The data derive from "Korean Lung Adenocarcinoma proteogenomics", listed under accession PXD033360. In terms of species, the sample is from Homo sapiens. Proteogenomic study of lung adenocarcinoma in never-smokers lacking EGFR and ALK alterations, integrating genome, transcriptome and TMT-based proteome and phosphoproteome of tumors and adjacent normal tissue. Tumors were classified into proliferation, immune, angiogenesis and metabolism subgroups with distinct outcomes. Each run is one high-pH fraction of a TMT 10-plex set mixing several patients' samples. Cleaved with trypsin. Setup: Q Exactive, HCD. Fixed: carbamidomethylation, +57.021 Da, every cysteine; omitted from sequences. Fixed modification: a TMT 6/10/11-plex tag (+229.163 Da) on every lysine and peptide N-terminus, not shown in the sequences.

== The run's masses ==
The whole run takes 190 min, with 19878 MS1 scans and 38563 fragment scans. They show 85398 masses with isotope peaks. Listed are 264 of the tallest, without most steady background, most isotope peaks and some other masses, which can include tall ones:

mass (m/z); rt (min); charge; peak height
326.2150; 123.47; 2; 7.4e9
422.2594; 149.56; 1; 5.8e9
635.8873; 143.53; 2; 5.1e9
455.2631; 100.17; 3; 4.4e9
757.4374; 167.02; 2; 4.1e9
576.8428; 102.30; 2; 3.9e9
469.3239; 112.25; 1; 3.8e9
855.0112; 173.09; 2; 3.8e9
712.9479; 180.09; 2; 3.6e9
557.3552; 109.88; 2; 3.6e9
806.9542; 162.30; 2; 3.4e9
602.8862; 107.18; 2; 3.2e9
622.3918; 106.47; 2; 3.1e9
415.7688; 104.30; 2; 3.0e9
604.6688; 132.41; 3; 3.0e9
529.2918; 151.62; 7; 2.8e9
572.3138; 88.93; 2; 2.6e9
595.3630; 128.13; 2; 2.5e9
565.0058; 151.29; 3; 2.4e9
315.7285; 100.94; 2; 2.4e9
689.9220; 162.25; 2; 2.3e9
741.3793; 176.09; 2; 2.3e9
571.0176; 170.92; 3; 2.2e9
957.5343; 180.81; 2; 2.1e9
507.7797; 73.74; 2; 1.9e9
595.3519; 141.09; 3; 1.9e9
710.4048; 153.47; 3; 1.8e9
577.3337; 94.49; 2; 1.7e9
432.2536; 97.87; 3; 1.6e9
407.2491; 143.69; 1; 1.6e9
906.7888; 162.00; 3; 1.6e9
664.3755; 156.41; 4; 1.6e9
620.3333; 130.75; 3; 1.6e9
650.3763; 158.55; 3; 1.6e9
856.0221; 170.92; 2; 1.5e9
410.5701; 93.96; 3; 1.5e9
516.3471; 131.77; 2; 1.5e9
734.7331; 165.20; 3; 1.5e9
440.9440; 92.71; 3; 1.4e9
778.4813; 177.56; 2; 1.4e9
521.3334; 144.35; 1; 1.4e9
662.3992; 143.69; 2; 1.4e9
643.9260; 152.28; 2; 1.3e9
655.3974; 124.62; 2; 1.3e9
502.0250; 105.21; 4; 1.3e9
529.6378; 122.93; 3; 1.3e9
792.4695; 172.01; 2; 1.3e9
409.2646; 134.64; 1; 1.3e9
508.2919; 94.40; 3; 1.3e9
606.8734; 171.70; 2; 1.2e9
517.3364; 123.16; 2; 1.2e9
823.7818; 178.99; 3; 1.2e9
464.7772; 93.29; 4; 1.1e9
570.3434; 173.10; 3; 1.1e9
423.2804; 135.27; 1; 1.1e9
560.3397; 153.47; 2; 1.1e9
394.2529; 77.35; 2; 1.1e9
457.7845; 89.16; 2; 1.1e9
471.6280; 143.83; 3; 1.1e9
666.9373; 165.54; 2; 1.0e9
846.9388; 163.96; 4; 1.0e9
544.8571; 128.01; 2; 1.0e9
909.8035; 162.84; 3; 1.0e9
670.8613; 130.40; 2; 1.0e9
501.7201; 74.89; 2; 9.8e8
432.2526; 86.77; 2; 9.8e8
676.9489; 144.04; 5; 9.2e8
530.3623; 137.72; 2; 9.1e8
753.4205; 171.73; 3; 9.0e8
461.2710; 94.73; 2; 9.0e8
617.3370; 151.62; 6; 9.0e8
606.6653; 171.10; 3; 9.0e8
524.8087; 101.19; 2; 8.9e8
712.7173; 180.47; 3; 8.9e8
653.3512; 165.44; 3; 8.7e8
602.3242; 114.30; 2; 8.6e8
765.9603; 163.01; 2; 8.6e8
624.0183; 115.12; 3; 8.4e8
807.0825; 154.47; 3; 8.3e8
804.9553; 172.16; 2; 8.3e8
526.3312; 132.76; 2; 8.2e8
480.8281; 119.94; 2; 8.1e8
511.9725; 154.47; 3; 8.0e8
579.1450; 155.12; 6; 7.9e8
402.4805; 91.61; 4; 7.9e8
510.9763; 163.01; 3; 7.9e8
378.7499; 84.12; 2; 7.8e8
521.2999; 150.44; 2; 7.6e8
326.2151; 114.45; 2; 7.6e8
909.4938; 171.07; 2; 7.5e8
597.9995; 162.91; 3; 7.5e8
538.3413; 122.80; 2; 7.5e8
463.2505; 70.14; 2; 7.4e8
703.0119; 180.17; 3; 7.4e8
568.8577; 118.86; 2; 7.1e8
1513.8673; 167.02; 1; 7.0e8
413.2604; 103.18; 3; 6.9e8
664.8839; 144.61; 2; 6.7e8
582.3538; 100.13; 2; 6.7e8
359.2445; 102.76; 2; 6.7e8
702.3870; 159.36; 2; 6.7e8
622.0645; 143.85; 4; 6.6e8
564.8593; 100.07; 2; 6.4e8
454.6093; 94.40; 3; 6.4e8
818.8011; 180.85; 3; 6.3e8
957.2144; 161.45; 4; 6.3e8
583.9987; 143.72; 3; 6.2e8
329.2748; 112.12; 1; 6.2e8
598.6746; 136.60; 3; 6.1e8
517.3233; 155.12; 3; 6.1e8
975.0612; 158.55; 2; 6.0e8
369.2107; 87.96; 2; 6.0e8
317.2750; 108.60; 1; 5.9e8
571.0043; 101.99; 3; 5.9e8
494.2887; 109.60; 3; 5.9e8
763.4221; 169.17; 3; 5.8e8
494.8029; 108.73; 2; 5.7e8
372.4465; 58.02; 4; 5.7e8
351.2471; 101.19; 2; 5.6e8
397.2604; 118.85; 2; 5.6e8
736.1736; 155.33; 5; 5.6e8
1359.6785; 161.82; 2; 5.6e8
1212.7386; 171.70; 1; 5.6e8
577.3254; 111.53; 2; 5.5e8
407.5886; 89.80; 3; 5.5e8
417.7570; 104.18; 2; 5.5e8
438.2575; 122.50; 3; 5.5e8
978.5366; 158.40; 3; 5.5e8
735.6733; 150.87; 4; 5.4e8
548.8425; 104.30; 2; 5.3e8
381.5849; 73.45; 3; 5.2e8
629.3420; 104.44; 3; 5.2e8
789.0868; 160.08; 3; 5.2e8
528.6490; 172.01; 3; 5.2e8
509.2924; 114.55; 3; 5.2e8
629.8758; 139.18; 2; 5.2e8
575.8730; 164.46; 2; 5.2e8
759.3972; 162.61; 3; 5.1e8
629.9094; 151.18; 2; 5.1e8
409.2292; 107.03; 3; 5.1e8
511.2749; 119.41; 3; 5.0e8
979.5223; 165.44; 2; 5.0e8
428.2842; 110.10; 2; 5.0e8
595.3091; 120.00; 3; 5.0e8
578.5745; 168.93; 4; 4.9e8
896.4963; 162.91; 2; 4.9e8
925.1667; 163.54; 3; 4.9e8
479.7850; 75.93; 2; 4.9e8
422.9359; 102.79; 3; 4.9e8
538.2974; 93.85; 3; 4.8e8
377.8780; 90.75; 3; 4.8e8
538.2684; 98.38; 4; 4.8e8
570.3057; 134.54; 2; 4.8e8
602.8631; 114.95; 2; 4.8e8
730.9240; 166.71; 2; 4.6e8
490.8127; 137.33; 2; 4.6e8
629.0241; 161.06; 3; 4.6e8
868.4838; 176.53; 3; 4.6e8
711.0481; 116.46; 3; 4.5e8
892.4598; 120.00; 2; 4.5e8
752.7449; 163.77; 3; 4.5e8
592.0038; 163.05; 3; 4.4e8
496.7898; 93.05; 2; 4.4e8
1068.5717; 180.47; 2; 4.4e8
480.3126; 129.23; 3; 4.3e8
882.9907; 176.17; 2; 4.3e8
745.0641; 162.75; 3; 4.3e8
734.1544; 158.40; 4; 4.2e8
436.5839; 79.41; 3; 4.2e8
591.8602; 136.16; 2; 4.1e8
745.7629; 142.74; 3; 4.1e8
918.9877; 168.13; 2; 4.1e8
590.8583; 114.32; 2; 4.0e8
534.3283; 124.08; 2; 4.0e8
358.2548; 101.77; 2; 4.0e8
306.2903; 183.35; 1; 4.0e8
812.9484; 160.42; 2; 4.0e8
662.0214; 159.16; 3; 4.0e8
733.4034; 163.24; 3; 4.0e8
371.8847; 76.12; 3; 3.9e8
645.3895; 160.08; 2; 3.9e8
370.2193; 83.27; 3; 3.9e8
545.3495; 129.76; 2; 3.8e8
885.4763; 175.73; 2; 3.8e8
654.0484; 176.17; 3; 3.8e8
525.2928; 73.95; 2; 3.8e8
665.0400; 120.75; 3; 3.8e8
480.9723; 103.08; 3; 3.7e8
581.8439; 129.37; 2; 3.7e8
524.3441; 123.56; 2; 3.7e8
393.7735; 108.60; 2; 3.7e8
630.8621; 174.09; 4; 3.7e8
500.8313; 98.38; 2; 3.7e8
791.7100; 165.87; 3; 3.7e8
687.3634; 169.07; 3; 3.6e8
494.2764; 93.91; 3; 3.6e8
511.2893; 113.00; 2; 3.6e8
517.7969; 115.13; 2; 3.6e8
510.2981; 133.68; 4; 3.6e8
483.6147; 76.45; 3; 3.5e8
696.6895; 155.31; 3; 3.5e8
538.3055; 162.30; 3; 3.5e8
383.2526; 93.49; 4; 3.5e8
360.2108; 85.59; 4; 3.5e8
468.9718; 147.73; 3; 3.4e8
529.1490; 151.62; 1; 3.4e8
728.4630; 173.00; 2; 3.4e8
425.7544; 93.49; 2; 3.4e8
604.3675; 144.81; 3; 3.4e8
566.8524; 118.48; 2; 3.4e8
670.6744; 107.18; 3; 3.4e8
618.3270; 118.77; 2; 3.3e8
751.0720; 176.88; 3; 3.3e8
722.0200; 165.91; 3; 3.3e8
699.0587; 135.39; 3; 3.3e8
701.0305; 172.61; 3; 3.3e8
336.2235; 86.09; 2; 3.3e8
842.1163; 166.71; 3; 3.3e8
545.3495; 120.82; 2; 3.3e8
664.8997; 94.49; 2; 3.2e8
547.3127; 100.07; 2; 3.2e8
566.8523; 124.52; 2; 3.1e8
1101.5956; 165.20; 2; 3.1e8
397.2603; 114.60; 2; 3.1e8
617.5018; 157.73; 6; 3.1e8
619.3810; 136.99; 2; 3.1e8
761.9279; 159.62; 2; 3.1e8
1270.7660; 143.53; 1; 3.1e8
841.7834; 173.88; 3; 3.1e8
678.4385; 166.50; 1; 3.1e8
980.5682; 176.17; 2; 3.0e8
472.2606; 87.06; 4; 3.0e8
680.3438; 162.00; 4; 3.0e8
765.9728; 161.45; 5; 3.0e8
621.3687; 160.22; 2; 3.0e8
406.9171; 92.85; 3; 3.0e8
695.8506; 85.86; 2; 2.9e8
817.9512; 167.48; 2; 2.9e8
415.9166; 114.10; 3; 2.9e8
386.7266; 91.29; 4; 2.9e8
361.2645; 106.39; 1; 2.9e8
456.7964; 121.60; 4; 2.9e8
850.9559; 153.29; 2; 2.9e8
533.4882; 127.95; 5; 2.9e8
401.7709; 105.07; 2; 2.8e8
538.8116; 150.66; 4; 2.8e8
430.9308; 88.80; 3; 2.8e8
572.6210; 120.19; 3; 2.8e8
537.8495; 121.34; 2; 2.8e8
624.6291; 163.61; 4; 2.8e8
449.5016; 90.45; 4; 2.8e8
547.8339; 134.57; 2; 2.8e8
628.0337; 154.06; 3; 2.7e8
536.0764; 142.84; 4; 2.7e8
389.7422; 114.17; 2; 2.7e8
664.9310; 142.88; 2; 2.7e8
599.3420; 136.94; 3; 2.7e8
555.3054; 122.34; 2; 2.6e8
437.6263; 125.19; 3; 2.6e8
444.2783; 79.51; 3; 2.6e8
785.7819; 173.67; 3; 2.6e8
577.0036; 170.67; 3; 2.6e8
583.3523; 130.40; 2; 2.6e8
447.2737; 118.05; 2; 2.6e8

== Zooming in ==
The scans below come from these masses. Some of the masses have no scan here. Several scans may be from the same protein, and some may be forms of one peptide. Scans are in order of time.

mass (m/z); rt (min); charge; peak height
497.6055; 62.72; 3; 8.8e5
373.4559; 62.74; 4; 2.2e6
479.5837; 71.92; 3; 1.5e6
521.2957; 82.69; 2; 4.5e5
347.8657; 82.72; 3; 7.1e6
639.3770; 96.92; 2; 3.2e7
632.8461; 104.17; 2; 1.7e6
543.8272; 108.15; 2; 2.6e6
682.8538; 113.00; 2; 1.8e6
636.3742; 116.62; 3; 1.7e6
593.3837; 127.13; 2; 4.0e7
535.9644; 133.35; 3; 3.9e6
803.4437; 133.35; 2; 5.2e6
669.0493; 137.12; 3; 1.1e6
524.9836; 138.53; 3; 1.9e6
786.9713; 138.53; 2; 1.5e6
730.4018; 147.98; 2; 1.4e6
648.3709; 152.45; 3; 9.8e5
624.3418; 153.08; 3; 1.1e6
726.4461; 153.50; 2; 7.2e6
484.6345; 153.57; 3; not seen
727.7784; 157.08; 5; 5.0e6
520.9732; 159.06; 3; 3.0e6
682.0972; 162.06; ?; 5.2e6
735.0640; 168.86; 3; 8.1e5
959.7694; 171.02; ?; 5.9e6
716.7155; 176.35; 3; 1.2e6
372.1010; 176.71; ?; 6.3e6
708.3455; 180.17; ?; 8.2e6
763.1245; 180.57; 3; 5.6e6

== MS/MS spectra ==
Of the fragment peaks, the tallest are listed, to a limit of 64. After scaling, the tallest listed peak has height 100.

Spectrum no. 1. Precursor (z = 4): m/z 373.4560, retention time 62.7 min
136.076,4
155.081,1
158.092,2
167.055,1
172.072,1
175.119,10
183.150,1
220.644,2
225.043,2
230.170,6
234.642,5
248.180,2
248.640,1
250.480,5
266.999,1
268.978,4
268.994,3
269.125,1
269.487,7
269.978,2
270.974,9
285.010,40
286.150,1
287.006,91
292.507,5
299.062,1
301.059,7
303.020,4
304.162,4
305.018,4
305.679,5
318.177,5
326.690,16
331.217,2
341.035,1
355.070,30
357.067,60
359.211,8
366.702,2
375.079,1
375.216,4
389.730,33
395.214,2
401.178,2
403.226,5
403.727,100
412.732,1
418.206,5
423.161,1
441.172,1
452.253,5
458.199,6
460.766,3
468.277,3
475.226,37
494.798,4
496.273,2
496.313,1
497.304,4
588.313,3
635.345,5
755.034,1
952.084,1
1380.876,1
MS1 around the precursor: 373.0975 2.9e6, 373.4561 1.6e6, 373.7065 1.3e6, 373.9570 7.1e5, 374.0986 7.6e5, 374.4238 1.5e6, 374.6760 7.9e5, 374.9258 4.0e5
Ions assigned: 175.119 -> y1 | 304.162 -> y2 | 418.206 -> y3 | 475.226 -> y4 | 588.313 -> y5 | 359.211 -> b1 | 496.273 -> b2 | 248.640 -> b2++ | 326.690 -> b3++ | 375.216 -> b4++ | 250.480 -> b4+++ | 403.727 -> b5++ | 269.487 -> b5+++ | 452.253 -> b6++ | 158.092 -> y1-NH3 | 286.150 -> y2-H2O | 401.178 -> y3-NH3 | 458.199 -> y4-NH3 | 635.345 -> b3-NH3 | 318.177 -> b3-NH3++ | 366.702 -> b4-NH3++ | 395.214 -> b5-NH3++ | 331.217 -> a1 | 468.277 -> a2 | 155.081 -> PG internal | 172.072 -> GN internal | 230.170 -> intact tag
Match: EHRPGPIGNER - 99%
Source protein: Protein PRRC2B (PRRC2B, Q5JSZ5)

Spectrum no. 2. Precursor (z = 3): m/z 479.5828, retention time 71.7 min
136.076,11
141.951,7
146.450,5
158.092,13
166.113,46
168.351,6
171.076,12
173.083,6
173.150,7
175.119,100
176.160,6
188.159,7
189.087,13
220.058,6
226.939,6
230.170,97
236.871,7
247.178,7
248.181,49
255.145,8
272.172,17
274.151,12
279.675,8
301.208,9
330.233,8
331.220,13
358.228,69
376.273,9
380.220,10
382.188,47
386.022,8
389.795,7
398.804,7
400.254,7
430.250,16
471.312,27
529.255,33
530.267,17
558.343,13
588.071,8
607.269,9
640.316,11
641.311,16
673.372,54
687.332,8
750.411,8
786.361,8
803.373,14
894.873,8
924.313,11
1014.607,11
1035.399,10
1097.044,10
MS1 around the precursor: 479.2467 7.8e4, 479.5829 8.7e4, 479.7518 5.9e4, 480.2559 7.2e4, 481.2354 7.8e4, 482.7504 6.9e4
Ions assigned: 175.119 -> y1 | 331.220 -> y2 | 166.113 -> y2++ | 274.151 -> y4++ | 382.188 -> y6++ | 358.228 -> b1 | 471.312 -> b2 | 558.343 -> b3 | 673.372 -> b4 | 158.092 -> y1-NH3 | 530.267 -> y4-NH3 | 330.233 -> a1 | 230.170 -> intact tag
Match: QLSDSESERR via the M+1 peak - 99%
Source protein: Rootletin (CROCC, Q5TZA2) (or a close relative)

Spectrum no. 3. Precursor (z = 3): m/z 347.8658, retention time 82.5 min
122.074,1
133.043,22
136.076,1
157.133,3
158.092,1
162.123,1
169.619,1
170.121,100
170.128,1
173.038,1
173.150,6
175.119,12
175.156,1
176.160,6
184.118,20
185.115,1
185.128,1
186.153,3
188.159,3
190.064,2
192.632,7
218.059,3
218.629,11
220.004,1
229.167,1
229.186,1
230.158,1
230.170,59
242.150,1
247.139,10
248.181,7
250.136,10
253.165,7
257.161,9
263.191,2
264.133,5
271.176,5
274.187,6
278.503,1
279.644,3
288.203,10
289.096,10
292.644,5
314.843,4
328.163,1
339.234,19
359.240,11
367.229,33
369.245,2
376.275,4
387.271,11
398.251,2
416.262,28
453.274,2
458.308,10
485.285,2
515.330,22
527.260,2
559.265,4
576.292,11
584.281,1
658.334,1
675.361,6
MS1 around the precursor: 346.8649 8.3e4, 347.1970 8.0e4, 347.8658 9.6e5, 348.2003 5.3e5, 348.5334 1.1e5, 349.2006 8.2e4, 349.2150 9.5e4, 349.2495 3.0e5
Ions assigned: 274.187 -> y2 | 387.271 -> y3 | 458.308 -> y4 | 515.330 -> y5 | 675.361 -> y6 | 367.229 -> b1 | 184.118 -> b1++ | 527.260 -> b2 | 264.133 -> b2++ | 584.281 -> b3 | 292.644 -> b3++ | 328.163 -> b4++ | 257.161 -> y2-NH3 | 658.334 -> y6-NH3 | 339.234 -> a1 | 242.150 -> GAL internal | 289.096 -> CGA internal | 398.251 -> GALR internal | 133.043 -> imm C(cam) | 230.170 -> intact tag
Match: HCGALRV - 95%
Source protein: Large ribosomal subunit protein eL15 (RPL15, P61313)

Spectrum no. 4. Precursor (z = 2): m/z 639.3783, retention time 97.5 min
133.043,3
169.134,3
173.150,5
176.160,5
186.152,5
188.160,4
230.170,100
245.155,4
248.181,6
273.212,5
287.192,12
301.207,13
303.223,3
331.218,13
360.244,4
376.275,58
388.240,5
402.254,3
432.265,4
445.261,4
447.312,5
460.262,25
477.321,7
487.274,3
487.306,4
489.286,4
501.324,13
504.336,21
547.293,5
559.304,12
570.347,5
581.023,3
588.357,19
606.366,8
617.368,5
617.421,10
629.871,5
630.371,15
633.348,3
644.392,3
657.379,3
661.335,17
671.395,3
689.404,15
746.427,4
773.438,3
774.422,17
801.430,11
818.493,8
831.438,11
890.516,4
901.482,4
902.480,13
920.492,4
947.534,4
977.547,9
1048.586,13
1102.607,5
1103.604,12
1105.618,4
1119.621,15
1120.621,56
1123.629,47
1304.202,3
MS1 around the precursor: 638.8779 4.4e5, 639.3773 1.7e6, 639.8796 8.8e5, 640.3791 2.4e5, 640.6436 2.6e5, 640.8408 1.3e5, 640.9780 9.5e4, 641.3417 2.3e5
Ions assigned: 376.275 -> y1 | 447.312 -> y2 | 504.336 -> y3 | 617.421 -> y4 | 818.493 -> y6 | 947.534 -> y7 | 331.218 -> b1 | 460.262 -> b2 | 547.293 -> b3 | 661.335 -> b4 | 774.422 -> b5 | 831.438 -> b6 | 902.480 -> b7 | 487.306 -> y3-NH3 | 303.223 -> a1 | 432.265 -> a2 | 746.427 -> a5 | 630.371 -> precursor-H2O++ | 230.170 -> intact tag
Match: TESNLGAK - 99%
Source protein: Large ribosomal subunit protein mL46 (MRPL46, Q9H2W6)

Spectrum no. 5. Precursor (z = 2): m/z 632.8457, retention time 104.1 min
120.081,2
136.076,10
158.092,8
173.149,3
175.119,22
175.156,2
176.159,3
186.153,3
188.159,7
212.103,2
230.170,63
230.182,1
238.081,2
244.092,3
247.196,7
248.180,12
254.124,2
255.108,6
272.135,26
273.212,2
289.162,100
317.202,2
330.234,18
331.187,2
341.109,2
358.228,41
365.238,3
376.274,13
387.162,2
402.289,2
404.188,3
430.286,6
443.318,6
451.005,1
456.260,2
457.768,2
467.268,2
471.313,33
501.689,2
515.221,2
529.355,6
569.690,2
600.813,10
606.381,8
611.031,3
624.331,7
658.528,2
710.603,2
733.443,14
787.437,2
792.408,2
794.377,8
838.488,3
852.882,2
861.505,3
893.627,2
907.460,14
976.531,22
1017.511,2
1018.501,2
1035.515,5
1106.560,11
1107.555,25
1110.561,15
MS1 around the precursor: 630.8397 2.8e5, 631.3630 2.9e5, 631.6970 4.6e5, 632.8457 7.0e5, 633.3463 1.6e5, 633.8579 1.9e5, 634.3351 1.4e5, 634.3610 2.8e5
Ions assigned: 175.119 -> y1 | 289.162 -> y2 | 404.188 -> y3 | 794.377 -> y6 | 907.460 -> y7 | 358.228 -> b1 | 471.313 -> b2 | 733.443 -> b4 | 861.505 -> b5 | 976.531 -> b6 | 158.092 -> y1-NH3 | 272.135 -> y2-NH3 | 387.162 -> y3-NH3 | 515.221 -> y4-NH3 | 330.234 -> a1 | 443.318 -> a2 | 606.381 -> a3 | 624.331 -> precursor-NH3++ | 244.092 -> QD internal | 136.076 -> imm Y | 230.170 -> intact tag
Match: QLYVQDNR - 99%
Source protein: Dedicator of cytokinesis protein 1 (DOCK1, Q14185)

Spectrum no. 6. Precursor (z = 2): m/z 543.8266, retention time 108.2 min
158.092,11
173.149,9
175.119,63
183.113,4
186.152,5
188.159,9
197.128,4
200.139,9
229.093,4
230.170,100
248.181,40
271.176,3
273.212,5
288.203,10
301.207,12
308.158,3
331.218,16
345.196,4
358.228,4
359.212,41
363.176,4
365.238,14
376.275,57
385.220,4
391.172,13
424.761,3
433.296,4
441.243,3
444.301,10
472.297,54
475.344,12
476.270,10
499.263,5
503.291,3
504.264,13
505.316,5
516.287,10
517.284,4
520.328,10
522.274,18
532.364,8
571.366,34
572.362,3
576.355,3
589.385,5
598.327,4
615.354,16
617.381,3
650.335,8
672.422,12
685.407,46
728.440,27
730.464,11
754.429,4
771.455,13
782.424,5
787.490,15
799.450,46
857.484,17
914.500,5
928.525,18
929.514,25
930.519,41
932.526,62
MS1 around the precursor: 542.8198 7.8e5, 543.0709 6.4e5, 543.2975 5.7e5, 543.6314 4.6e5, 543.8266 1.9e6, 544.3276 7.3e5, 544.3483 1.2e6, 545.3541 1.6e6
Ions assigned: 175.119 -> y1 | 288.203 -> y2 | 516.287 -> y4 | 615.354 -> y5 | 728.440 -> y6 | 359.212 -> b1 | 472.297 -> b2 | 571.366 -> b3 | 685.407 -> b4 | 799.450 -> b5 | 158.092 -> y1-NH3 | 271.176 -> y2-NH3 | 385.220 -> y3-NH3 | 499.263 -> y4-NH3 | 598.327 -> y5-NH3 | 782.424 -> b5-NH3 | 331.218 -> a1 | 444.301 -> a2 | 771.455 -> a5 | 441.243 -> IVNN internal | 230.170 -> intact tag
Match: EIVNNIR - 85% or EIVNNLR - 10%
Source protein: DNA topoisomerase 2-alpha (TOP2A, P11388) (or a close relative)

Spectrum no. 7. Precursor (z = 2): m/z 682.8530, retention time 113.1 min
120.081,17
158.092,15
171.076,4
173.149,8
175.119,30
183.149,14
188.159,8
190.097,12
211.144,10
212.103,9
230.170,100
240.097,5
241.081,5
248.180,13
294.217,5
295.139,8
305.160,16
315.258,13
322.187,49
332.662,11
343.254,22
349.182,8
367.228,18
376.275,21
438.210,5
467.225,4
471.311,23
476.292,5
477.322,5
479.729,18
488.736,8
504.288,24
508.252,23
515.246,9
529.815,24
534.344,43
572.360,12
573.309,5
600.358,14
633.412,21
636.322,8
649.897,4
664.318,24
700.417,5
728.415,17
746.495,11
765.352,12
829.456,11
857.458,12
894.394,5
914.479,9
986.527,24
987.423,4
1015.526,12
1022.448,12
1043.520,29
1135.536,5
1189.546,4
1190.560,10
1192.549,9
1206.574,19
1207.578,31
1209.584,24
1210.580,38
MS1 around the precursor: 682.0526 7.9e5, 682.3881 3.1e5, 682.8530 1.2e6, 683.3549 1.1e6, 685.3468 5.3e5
Ions assigned: 175.119 -> y1 | 322.187 -> y2 | 508.252 -> y4 | 765.352 -> y6 | 894.394 -> y7 | 1022.448 -> y8 | 343.254 -> b1 | 471.311 -> b2 | 600.358 -> b3 | 728.415 -> b4 | 857.458 -> b5 | 914.479 -> b6 | 1043.520 -> b7 | 158.092 -> y1-NH3 | 305.160 -> y2-NH3 | 315.258 -> a1 | 572.360 -> a3 | 700.417 -> a4 | 829.456 -> a5 | 1015.526 -> a7 | 120.081 -> imm F | 230.170 -> intact tag
Match: LQEQEGEFR - 99%
Source protein: Rootletin (CROCC, Q5TZA2)

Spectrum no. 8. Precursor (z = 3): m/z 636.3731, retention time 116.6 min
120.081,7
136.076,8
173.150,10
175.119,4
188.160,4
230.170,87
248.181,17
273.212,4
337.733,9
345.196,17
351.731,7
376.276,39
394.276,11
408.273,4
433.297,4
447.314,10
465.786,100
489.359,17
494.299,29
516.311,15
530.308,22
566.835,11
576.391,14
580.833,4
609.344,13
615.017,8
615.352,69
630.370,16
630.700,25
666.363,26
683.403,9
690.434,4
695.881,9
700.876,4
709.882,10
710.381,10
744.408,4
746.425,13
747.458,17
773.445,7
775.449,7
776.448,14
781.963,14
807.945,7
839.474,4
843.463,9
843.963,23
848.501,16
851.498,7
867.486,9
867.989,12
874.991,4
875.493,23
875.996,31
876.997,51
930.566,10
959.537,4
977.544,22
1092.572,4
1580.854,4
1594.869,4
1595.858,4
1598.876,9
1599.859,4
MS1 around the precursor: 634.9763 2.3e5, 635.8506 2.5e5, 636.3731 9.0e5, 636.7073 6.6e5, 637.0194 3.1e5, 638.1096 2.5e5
Ions assigned: 376.276 -> y1 | 489.359 -> y2 | 576.391 -> y3 | 690.434 -> y4 | 747.458 -> y5 | 848.501 -> y6 | 977.544 -> y7 | 1092.572 -> y8 | 781.963 -> y10++ | 345.196 -> b1 | 351.731 -> b2++ | 408.273 -> b3++ | 930.566 -> b4 | 465.786 -> b4++ | 530.308 -> b5++ | 580.833 -> b6++ | 609.344 -> b7++ | 666.363 -> b8++ | 709.882 -> b9++ | 959.537 -> y7-H2O | 773.445 -> y10-NH3++ | 700.876 -> b9-H2O++ | 630.370 -> precursor-H2O+++ | 630.700 -> precursor-NH3+++ | 230.170 -> intact tag | 710.381 -> b9++ isotope
Match: DKLDETGNSLK - 99%
Source protein: DNA topoisomerase 2-alpha (TOP2A, P11388)

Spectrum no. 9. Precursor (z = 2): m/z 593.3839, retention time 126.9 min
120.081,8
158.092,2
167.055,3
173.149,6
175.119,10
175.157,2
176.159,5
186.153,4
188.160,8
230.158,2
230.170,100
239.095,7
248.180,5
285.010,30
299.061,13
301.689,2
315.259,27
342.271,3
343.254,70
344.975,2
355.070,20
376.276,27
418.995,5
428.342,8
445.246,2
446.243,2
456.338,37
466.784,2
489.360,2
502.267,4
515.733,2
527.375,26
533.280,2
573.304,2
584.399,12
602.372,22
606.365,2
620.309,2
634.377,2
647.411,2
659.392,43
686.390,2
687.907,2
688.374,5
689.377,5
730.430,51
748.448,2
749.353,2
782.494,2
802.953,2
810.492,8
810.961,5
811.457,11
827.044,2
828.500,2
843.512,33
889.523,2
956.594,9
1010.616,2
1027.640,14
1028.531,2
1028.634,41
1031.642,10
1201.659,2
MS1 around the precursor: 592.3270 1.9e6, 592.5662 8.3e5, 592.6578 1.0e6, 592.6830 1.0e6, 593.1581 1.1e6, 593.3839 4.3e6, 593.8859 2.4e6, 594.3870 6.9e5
Ions assigned: 376.276 -> y1 | 602.372 -> y3 | 659.392 -> y4 | 730.430 -> y5 | 843.512 -> y6 | 343.254 -> b1 | 456.338 -> b2 | 527.375 -> b3 | 584.399 -> b4 | 810.492 -> b6 | 315.259 -> a1 | 428.342 -> a2 | 782.494 -> a6 | 230.170 -> intact tag
Match: LIAGPEK - 95%
Source protein: Nicotinate phosphoribosyltransferase (NAPRT, Q6XQN6)

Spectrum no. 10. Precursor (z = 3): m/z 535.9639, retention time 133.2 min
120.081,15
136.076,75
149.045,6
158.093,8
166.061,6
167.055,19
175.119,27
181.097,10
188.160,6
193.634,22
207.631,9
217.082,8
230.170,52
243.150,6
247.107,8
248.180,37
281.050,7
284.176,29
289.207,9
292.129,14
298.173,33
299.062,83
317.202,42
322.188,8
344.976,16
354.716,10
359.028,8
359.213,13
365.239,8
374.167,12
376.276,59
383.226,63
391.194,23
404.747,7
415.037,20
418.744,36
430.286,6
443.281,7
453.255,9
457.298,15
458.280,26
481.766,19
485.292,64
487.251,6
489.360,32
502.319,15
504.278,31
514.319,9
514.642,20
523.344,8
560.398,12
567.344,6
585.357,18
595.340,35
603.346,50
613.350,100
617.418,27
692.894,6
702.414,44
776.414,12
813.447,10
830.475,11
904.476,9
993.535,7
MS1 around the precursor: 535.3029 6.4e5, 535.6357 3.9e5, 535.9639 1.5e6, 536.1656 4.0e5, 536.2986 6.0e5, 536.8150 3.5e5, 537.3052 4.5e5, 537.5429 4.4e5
Ions assigned: 175.119 -> y1 | 391.194 -> y3 | 504.278 -> y4 | 603.346 -> y5 | 702.414 -> y6 | 830.475 -> y7 | 993.535 -> y8 | 317.202 -> b1 | 485.292 -> b3 | 613.350 -> b4 | 776.414 -> b5 | 904.476 -> b6 | 158.093 -> y1-NH3 | 374.167 -> y3-NH3 | 487.251 -> y4-NH3 | 813.447 -> y7-NH3 | 595.340 -> b4-H2O | 289.207 -> a1 | 457.298 -> a3 | 585.357 -> a4 | 217.082 -> SE internal | 292.129 -> QY internal | 136.076 -> imm Y | 230.170 -> intact tag
Match: SPAQYQVVLSER - 99%
Source protein: Nicotinate phosphoribosyltransferase (NAPRT, Q6XQN6)

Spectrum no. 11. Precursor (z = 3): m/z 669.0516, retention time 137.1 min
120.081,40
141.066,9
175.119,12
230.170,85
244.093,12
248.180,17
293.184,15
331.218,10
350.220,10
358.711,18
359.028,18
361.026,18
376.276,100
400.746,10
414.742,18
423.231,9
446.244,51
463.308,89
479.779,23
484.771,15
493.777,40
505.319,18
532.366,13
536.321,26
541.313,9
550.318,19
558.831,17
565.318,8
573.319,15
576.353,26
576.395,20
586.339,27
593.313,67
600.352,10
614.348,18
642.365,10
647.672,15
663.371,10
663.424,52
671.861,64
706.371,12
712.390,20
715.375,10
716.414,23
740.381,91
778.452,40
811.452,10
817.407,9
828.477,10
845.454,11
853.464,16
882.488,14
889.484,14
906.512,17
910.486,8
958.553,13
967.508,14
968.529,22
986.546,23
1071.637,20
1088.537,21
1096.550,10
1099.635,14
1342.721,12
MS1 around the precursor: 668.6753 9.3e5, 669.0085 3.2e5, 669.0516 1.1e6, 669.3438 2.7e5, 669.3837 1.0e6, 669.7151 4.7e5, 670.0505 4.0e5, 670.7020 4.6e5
Ions assigned: 376.276 -> y1 | 463.308 -> y2 | 576.395 -> y3 | 663.424 -> y4 | 778.452 -> y5 | 906.512 -> y6 | 350.220 -> b4++ | 828.477 -> b5 | 414.742 -> b5++ | 986.546 -> b7 | 493.777 -> b7++ | 1099.635 -> b8 | 550.318 -> b8++ | 614.348 -> b9++ | 1342.721 -> b10 | 671.861 -> b10++ | 715.375 -> b11++ | 889.484 -> y6-NH3 | 811.452 -> b5-NH3 | 882.488 -> b6-NH3 | 968.529 -> b7-H2O | 484.771 -> b7-H2O++ | 541.313 -> b8-H2O++ | 706.371 -> b11-H2O++ | 958.553 -> a7 | 1071.637 -> a8 | 663.371 -> precursor-NH3+++ | 244.093 -> QD internal | 230.170 -> intact tag
Match: LRAEEASLQDSLSK - 99%
Source protein: Rootletin (CROCC, Q5TZA2) (or a close relative)

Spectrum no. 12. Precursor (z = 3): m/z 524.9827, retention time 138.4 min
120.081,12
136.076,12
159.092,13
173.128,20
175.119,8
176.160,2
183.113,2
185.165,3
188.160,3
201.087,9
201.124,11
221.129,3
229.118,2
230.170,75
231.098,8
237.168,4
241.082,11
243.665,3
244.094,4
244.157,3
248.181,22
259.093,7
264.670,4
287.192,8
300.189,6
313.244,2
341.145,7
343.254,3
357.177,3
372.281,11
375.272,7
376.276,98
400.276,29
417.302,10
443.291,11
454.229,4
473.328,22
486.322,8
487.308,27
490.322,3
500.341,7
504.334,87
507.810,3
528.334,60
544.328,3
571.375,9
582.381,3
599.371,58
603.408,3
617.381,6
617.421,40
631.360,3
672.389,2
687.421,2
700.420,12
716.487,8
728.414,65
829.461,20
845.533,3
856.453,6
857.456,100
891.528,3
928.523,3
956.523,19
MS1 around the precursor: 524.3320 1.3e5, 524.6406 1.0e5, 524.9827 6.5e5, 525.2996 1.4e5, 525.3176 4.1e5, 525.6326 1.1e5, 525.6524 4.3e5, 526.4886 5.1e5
Ions assigned: 376.276 -> y1 | 504.334 -> y2 | 617.421 -> y3 | 716.487 -> y4 | 845.533 -> y5 | 287.192 -> b1 | 400.276 -> b2 | 528.334 -> b3 | 599.371 -> b4 | 728.414 -> b5 | 857.456 -> b6 | 956.523 -> b7 | 486.322 -> y2-H2O | 487.308 -> y2-NH3 | 244.157 -> y2-NH3++ | 372.281 -> a2 | 500.341 -> a3 | 571.375 -> a4 | 700.420 -> a5 | 829.461 -> a6 | 201.087 -> AE internal | 201.124 -> EV-CO internal | 229.118 -> EV internal | 231.098 -> EE-CO internal | 241.082 -> EE-H2O internal | 259.093 -> EE internal | 230.170 -> intact tag
Match: GIQAEEVLQK - 99%
Source protein: Guanylate-binding protein 5 (GBP5, Q96PP8)

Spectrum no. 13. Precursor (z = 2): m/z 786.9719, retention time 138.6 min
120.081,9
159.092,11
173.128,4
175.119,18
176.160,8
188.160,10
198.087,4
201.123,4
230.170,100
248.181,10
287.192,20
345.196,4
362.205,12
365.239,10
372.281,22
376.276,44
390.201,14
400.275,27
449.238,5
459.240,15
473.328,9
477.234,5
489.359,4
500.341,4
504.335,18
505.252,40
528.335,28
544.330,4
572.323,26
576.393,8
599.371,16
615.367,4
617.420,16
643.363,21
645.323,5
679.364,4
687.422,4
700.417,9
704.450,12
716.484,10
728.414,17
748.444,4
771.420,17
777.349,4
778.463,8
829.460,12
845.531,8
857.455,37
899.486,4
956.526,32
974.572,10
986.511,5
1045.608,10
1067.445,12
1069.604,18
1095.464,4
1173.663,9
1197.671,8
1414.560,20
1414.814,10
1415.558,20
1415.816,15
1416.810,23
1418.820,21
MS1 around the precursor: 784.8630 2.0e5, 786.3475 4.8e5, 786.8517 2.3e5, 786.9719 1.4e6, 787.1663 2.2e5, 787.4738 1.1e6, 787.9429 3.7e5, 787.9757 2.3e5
Same neutral mass as scan 12, in a different charge state and at about the same time. Shared peaks include scan 12's b5, b6, b7, y1, y2, y3, y4 and y5.
Ions assigned: 376.276 -> y1 | 504.335 -> y2 | 617.420 -> y3 | 716.484 -> y4 | 845.531 -> y5 | 974.572 -> y6 | 1045.608 -> y7 | 1173.663 -> y8 | 287.192 -> b1 | 400.275 -> b2 | 528.335 -> b3 | 599.371 -> b4 | 728.414 -> b5 | 857.455 -> b6 | 956.526 -> b7 | 1069.604 -> b8 | 1197.671 -> b9 | 372.281 -> a2 | 500.341 -> a3 | 700.417 -> a5 | 829.460 -> a6 | 778.463 -> precursor-NH3++ | 230.170 -> intact tag
Match: GIQAEEVLQK - 99%
Source protein: Guanylate-binding protein 5 (GBP5, Q96PP8)

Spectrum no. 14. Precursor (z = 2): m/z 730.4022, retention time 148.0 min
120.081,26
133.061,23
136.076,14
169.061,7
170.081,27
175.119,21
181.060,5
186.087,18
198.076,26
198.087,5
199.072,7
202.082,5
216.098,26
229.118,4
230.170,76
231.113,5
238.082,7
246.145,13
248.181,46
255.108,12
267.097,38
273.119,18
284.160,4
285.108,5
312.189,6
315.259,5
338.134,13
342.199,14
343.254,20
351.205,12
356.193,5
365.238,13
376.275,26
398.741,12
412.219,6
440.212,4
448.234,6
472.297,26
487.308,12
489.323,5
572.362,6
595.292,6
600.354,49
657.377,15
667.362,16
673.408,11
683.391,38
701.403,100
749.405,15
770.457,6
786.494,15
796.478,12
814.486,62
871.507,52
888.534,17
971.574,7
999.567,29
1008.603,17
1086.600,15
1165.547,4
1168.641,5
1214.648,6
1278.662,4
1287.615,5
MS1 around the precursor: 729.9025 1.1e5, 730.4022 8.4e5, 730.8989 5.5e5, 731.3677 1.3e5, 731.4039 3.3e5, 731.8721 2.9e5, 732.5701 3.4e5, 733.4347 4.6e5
Ions assigned: 133.061 -> y1 | 246.145 -> y2 | 343.254 -> b1 | 472.297 -> b2 | 600.354 -> b3 | 701.403 -> b4 | 814.486 -> b5 | 871.507 -> b6 | 999.567 -> b7 | 1086.600 -> b8 | 1214.648 -> b9 | 229.118 -> y2-NH3 | 356.193 -> y3-H2O | 683.391 -> b4-H2O | 796.478 -> b5-H2O | 315.259 -> a1 | 572.362 -> a3 | 673.408 -> a4 | 786.494 -> a5 | 971.574 -> a7 | 186.087 -> GQ internal | 198.087 -> QS-H2O internal | 216.098 -> QS internal | 255.108 -> GQS-H2O internal | 273.119 -> GQS internal | 230.170 -> intact tag
Match: LEQTLGQSQLN - 99%
Source protein: Sodium/hydrogen exchanger 9 (SLC9A9, Q8IVB4)

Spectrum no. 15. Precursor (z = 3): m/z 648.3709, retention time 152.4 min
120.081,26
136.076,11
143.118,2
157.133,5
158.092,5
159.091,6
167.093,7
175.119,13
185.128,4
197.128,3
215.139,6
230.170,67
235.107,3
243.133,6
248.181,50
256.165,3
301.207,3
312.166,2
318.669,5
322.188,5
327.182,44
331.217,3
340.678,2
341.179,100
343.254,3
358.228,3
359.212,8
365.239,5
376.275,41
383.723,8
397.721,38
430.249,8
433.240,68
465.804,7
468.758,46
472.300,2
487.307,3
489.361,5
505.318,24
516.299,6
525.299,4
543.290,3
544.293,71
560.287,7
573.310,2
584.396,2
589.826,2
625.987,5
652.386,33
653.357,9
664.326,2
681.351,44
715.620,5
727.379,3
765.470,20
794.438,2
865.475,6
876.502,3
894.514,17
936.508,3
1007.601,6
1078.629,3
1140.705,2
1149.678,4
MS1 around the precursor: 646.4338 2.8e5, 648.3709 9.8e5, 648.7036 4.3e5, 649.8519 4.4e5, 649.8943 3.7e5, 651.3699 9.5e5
Ions assigned: 376.275 -> y1 | 505.318 -> y2 | 652.386 -> y3 | 765.470 -> y4 | 894.514 -> y5 | 1007.601 -> y6 | 1078.629 -> y7 | 1149.678 -> y8 | 359.212 -> b1 | 430.249 -> b2 | 544.293 -> b3 | 681.351 -> b4 | 341.179 -> b4++ | 794.438 -> b5 | 397.721 -> b5++ | 865.475 -> b6 | 433.240 -> b6++ | 936.508 -> b7 | 468.758 -> b7++ | 525.299 -> b8++ | 589.826 -> b9++ | 487.307 -> y2-H2O | 876.502 -> y5-H2O | 664.326 -> b4-NH3 | 331.217 -> a1 | 516.299 -> a3 | 653.357 -> a4 | 157.133 -> LA-CO internal | 185.128 -> LA internal | 215.139 -> IE-CO internal | 243.133 -> IE internal | 256.165 -> LAA internal | 322.188 -> HLA internal | 120.081 -> imm F | 230.170 -> intact tag
Match: EANHLAAIEIFEK - 99%
Source protein: NEDD4-binding protein 2 (N4BP2, Q86UW6)

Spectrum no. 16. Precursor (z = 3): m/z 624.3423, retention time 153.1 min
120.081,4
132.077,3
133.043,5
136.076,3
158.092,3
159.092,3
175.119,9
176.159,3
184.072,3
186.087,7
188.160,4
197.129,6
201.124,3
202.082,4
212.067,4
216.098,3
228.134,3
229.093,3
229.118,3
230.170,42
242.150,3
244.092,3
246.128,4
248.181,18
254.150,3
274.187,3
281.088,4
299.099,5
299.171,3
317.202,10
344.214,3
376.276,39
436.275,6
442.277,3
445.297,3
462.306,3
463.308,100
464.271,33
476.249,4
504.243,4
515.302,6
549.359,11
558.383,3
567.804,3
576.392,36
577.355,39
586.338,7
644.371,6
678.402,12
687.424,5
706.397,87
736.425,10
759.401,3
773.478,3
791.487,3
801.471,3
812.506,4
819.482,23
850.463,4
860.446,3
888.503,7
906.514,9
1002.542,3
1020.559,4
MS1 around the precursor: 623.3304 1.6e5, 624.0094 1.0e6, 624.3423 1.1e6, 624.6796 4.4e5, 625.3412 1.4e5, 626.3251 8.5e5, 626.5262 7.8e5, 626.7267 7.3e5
Ions assigned: 376.276 -> y1 | 463.308 -> y2 | 576.392 -> y3 | 736.425 -> y4 | 850.463 -> y5 | 317.202 -> b1 | 464.271 -> b2 | 577.355 -> b3 | 706.397 -> b4 | 819.482 -> b5 | 906.514 -> b6 | 1020.559 -> b7 | 445.297 -> y2-H2O | 558.383 -> y3-H2O | 801.471 -> b5-H2O | 888.503 -> b6-H2O | 1002.542 -> b7-H2O | 436.275 -> a2 | 549.359 -> a3 | 678.402 -> a4 | 791.487 -> a5 | 184.072 -> SN-H2O internal | 201.124 -> IS internal | 202.082 -> SN internal | 229.093 -> NN internal | 120.081 -> imm F | 133.043 -> imm C(cam) | 230.170 -> intact tag
Match: SFIEISNNCLSK via the M+1 peak - 99%
Source protein: Dual oxidase 2 (DUOX2, Q9NRD8) (or a close relative)

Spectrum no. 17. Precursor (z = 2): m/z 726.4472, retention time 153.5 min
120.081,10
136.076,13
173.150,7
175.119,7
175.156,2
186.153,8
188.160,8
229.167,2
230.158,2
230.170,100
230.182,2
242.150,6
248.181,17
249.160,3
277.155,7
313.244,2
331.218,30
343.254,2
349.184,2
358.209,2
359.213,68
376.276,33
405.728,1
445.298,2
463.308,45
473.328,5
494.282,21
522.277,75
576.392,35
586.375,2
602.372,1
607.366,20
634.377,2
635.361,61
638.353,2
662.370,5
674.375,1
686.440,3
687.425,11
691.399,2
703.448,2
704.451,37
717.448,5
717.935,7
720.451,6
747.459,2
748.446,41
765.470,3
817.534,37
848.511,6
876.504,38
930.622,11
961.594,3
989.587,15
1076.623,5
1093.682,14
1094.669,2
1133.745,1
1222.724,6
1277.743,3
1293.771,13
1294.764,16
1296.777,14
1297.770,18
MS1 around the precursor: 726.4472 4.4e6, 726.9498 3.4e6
Ions assigned: 376.276 -> y1 | 463.308 -> y2 | 576.392 -> y3 | 704.451 -> y4 | 817.534 -> y5 | 930.622 -> y6 | 1093.682 -> y7 | 359.213 -> b1 | 522.277 -> b2 | 635.361 -> b3 | 748.446 -> b4 | 876.504 -> b5 | 989.587 -> b6 | 1076.623 -> b7 | 445.298 -> y2-H2O | 686.440 -> y4-H2O | 687.425 -> y4-NH3 | 331.218 -> a1 | 494.282 -> a2 | 607.366 -> a3 | 720.451 -> a4 | 848.511 -> a5 | 961.594 -> a6 | 717.448 -> precursor-H2O++ | 717.935 -> precursor-NH3++ | 242.150 -> IQ internal | 249.160 -> YI-CO internal | 277.155 -> YI internal | 136.076 -> imm Y | 230.170 -> intact tag
Match: EYIIQLSK - 99%
Source protein: Tumor necrosis factor alpha-induced protein 2 (TNFAIP2, Q03169)

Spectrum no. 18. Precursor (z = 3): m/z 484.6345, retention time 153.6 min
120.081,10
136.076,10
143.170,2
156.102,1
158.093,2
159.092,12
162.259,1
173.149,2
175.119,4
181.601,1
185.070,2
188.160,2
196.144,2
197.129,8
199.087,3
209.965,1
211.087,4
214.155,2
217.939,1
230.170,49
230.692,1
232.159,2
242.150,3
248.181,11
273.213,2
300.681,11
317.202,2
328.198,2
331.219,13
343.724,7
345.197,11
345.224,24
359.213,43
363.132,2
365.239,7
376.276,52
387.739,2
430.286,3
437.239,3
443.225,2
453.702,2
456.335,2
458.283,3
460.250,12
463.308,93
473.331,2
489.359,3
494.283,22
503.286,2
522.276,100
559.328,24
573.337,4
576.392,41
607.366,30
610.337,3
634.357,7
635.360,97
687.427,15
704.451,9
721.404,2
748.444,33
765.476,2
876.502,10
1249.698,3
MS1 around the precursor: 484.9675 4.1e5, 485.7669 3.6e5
Same neutral mass as scan 17, at another charge and at about the same time. Recurring here: that scan's b2, b3, b4, b5, y1, y2, y3 and y4.
Ions assigned: 376.276 -> y1 | 463.308 -> y2 | 232.159 -> y2++ | 576.392 -> y3 | 704.451 -> y4 | 359.213 -> b1 | 522.276 -> b2 | 635.360 -> b3 | 748.444 -> b4 | 876.502 -> b5 | 687.427 -> y4-NH3 | 343.724 -> y4-H2O++ | 331.219 -> a1 | 494.283 -> a2 | 607.366 -> a3 | 214.155 -> IQ-CO internal | 242.150 -> IQ internal | 136.076 -> imm Y | 230.170 -> intact tag
Match: EYIIQLSK - 99%
Source protein: Tumor necrosis factor alpha-induced protein 2 (TNFAIP2, Q03169)

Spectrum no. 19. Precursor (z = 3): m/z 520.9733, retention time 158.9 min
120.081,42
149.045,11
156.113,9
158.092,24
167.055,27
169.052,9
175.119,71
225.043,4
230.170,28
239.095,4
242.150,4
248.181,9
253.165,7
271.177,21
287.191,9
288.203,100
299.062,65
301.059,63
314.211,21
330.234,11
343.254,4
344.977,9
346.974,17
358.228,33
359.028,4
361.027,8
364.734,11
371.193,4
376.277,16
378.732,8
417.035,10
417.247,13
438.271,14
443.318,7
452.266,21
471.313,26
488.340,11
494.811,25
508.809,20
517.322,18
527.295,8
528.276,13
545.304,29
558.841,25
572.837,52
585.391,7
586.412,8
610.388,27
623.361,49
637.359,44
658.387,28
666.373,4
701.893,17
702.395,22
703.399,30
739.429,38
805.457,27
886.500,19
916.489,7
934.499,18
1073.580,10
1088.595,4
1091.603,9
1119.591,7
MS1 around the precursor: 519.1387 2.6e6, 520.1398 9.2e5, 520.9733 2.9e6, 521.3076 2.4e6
Ions assigned: 175.119 -> y1 | 288.203 -> y2 | 417.247 -> y3 | 545.304 -> y4 | 658.387 -> y5 | 805.457 -> y6 | 934.499 -> y7 | 287.191 -> b1 | 358.228 -> b2 | 471.313 -> b3 | 314.211 -> b4++ | 378.732 -> b5++ | 452.266 -> b6++ | 508.809 -> b7++ | 572.837 -> b8++ | 637.359 -> b9++ | 158.092 -> y1-NH3 | 271.177 -> y2-NH3 | 527.295 -> y4-H2O | 528.276 -> y4-NH3 | 916.489 -> y7-H2O | 1073.580 -> y8-NH3 | 610.388 -> b4-NH3 | 739.429 -> b5-NH3 | 886.500 -> b6-NH3 | 330.234 -> a2 | 443.318 -> a3 | 242.150 -> LQ internal | 371.193 -> LQE internal | 120.081 -> imm F | 230.170 -> intact tag
Match: GALREFLQELR - 99%
Source protein: Rootletin (CROCC, Q5TZA2)

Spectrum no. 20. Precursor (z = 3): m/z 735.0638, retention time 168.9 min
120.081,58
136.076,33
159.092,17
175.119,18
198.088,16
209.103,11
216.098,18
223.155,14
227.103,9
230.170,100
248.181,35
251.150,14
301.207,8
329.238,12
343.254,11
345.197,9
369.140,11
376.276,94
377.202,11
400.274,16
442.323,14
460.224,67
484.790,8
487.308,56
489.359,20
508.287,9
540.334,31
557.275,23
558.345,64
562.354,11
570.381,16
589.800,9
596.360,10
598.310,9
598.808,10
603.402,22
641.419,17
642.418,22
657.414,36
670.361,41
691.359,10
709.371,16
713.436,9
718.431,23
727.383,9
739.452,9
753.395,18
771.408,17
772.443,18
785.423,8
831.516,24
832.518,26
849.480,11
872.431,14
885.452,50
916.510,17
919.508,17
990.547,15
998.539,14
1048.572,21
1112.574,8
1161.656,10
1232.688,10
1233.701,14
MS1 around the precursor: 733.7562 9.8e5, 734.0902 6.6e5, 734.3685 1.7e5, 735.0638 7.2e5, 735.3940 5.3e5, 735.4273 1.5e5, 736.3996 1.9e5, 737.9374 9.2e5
Ions assigned: 376.276 -> y1 | 487.308 -> y2 | 558.345 -> y3 | 657.414 -> y4 | 772.443 -> y5 | 919.508 -> y6 | 990.547 -> y7 | 345.197 -> b1 | 460.224 -> b2 | 557.275 -> b3 | 670.361 -> b4 | 771.408 -> b5 | 885.452 -> b6 | 998.539 -> b7 | 1112.574 -> b8 | 540.334 -> y3-H2O | 753.395 -> b5-H2O | 198.088 -> TN-H2O internal | 216.098 -> TN internal | 120.081 -> imm F | 230.170 -> intact tag
Match: DDPLTNLNTAFDVAE[Dehydrated]K - 90%
Source protein: Alpha-actinin-1 (ACTN1, P12814)

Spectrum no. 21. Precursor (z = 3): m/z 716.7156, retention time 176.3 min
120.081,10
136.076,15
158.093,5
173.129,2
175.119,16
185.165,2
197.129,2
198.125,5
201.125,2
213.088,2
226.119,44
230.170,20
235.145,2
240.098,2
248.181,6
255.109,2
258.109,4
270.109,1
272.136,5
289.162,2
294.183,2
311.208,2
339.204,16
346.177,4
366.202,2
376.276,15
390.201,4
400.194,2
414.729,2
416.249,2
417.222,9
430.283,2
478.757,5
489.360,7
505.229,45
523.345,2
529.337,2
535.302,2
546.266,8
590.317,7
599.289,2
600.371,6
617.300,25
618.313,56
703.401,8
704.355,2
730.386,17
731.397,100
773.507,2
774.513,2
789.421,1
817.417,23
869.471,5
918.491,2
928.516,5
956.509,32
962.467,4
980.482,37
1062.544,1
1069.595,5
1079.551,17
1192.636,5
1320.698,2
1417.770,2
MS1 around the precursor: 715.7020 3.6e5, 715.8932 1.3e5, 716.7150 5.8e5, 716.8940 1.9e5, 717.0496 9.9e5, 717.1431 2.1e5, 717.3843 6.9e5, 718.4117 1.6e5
Ions assigned: 175.119 -> y1 | 289.162 -> y2 | 417.222 -> y3 | 546.266 -> y4 | 617.300 -> y5 | 730.386 -> y6 | 817.417 -> y7 | 980.482 -> y8 | 1079.551 -> y9 | 1192.636 -> y10 | 1320.698 -> y11 | 390.201 -> b1 | 505.229 -> b2 | 618.313 -> b3 | 731.397 -> b4 | 956.509 -> b6 | 1069.595 -> b7 | 158.093 -> y1-NH3 | 272.136 -> y2-NH3 | 400.194 -> y3-NH3 | 599.289 -> y5-H2O | 962.467 -> y8-H2O | 590.317 -> a3 | 703.401 -> a4 | 928.516 -> a6 | 173.129 -> SL-CO internal | 198.125 -> PQ-CO internal | 201.125 -> SL internal | 226.119 -> PQ internal | 240.098 -> EQ-H2O internal | 258.109 -> EQ internal | 339.204 -> LPQ internal | 136.076 -> imm Y | 230.170 -> intact tag
Match: CDILPQLVYSLAEQNR - 99%
Source protein: Sperm-associated antigen 6 (SPAG6, O75602)

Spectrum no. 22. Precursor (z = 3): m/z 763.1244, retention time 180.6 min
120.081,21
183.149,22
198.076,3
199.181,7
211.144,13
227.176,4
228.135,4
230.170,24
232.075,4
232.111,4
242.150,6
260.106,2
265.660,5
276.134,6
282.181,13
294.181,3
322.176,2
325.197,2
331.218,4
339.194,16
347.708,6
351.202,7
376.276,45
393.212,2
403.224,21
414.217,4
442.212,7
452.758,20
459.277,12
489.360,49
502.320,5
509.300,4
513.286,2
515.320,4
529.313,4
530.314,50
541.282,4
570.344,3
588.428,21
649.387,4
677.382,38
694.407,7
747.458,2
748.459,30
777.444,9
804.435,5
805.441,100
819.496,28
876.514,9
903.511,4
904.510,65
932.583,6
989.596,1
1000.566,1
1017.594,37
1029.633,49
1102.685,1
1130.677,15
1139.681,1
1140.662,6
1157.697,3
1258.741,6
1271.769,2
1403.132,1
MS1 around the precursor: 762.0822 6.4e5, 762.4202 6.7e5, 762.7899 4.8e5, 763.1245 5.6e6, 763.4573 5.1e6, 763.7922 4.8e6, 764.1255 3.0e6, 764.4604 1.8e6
Ions assigned: 376.276 -> y1 | 489.360 -> y2 | 588.428 -> y3 | 748.459 -> y4 | 819.496 -> y5 | 932.583 -> y6 | 1029.633 -> y7 | 515.320 -> y7++ | 1157.697 -> y8 | 331.218 -> b1 | 459.277 -> b2 | 530.314 -> b3 | 677.382 -> b4 | 805.441 -> b5 | 904.510 -> b6 | 1017.594 -> b7 | 1130.677 -> b8 | 1258.741 -> b9 | 1140.662 -> y8-NH3 | 513.286 -> b3-NH3 | 1000.566 -> b7-NH3 | 502.320 -> a3 | 649.387 -> a4 | 777.444 -> a5 | 876.514 -> a6 | 989.596 -> a7 | 1102.685 -> a8 | 183.149 -> PL-CO internal | 199.181 -> LL-CO internal | 211.144 -> PL internal | 227.176 -> LL internal | 228.135 -> QV internal | 232.075 -> AC internal | 232.111 -> CV-CO internal | 242.150 -> LQ internal | 260.106 -> CV internal | 276.134 -> FQ internal | 282.181 -> PLA internal | 442.212 -> PLAC internal | 541.282 -> PLACV internal | 120.081 -> imm F | 230.170 -> intact tag
Match: TQAFQVLLQPLACVLK - 99%
Source protein: Integrator complex assembly factor BRAT1 (BRAT1, Q6PJG6)

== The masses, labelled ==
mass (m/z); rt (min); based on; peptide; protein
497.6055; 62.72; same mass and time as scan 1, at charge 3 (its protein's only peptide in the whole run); EHRPGPIGNER; PRRC2B (rests on one peptide)
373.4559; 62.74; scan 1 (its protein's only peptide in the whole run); EHRPGPIGNER; PRRC2B (rests on one peptide)
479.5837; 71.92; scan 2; QLSDSESERR via the M+1 peak; CROCC (or a close relative)
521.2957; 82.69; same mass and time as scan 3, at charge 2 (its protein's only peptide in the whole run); HCGALRV; RPL15 (rests on one peptide)
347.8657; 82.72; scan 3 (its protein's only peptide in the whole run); HCGALRV; RPL15 (rests on one peptide)
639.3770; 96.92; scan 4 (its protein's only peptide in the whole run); TESNLGAK; MRPL46 (rests on one peptide)
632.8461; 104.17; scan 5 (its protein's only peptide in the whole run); QLYVQDNR; DOCK1 (rests on one peptide)
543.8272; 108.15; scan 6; EIVNNIR; TOP2A (or a close relative)
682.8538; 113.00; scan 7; LQEQEGEFR; CROCC
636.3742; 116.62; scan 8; DKLDETGNSLK; TOP2A
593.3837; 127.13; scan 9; LIAGPEK; NAPRT
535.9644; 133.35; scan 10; SPAQYQVVLSER; NAPRT
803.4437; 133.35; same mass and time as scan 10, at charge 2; SPAQYQVVLSER; NAPRT
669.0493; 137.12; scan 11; LRAEEASLQDSLSK; CROCC (or a close relative)
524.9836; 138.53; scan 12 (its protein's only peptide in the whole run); GIQAEEVLQK; GBP5 (rests on one peptide)
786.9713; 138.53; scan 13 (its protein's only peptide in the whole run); GIQAEEVLQK; GBP5 (rests on one peptide)
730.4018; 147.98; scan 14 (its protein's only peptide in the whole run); LEQTLGQSQLN; SLC9A9 (rests on one peptide)
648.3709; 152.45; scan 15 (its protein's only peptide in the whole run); EANHLAAIEIFEK; N4BP2 (rests on one peptide)
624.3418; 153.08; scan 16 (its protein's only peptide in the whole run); SFIEISNNCLSK via the M+1 peak; DUOX2 (or a close relative) (rests on one peptide)
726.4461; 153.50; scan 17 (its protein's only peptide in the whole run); EYIIQLSK; TNFAIP2 (rests on one peptide)
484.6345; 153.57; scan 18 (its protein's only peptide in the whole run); EYIIQLSK; TNFAIP2 (rests on one peptide)
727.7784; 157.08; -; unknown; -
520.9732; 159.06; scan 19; GALREFLQELR; CROCC
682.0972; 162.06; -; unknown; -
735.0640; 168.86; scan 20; DDPLTNLNTAFDVAE[Dehydrated]K; ACTN1
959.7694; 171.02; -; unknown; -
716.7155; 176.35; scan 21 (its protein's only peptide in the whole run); CDILPQLVYSLAEQNR; SPAG6 (rests on one peptide)
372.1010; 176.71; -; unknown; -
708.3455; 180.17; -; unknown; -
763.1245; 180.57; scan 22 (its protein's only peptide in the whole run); TQAFQVLLQPLACVLK; BRAT1 (rests on one peptide)

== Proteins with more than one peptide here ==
- Scans 2, 7, 11 and 19: 4 peptides of Rootletin (CROCC, Q5TZA2). These scans cover residues 555-564, 727-740, 1352-1360 and 1509-1519 of its 2017 residues. 2 of the peptides could also come from a close relative.
- Scans 6 and 8: 2 peptides of DNA topoisomerase 2-alpha (TOP2A, P11388). These scans cover residues 277-287 and 871-877 of its 1531 residues. 1 of the peptides could also come from a close relative.
- Scans 9 and 10: 2 peptides of Nicotinate phosphoribosyltransferase (NAPRT, Q6XQN6). These scans cover residues 157-163 and 513-524 of its 538 residues.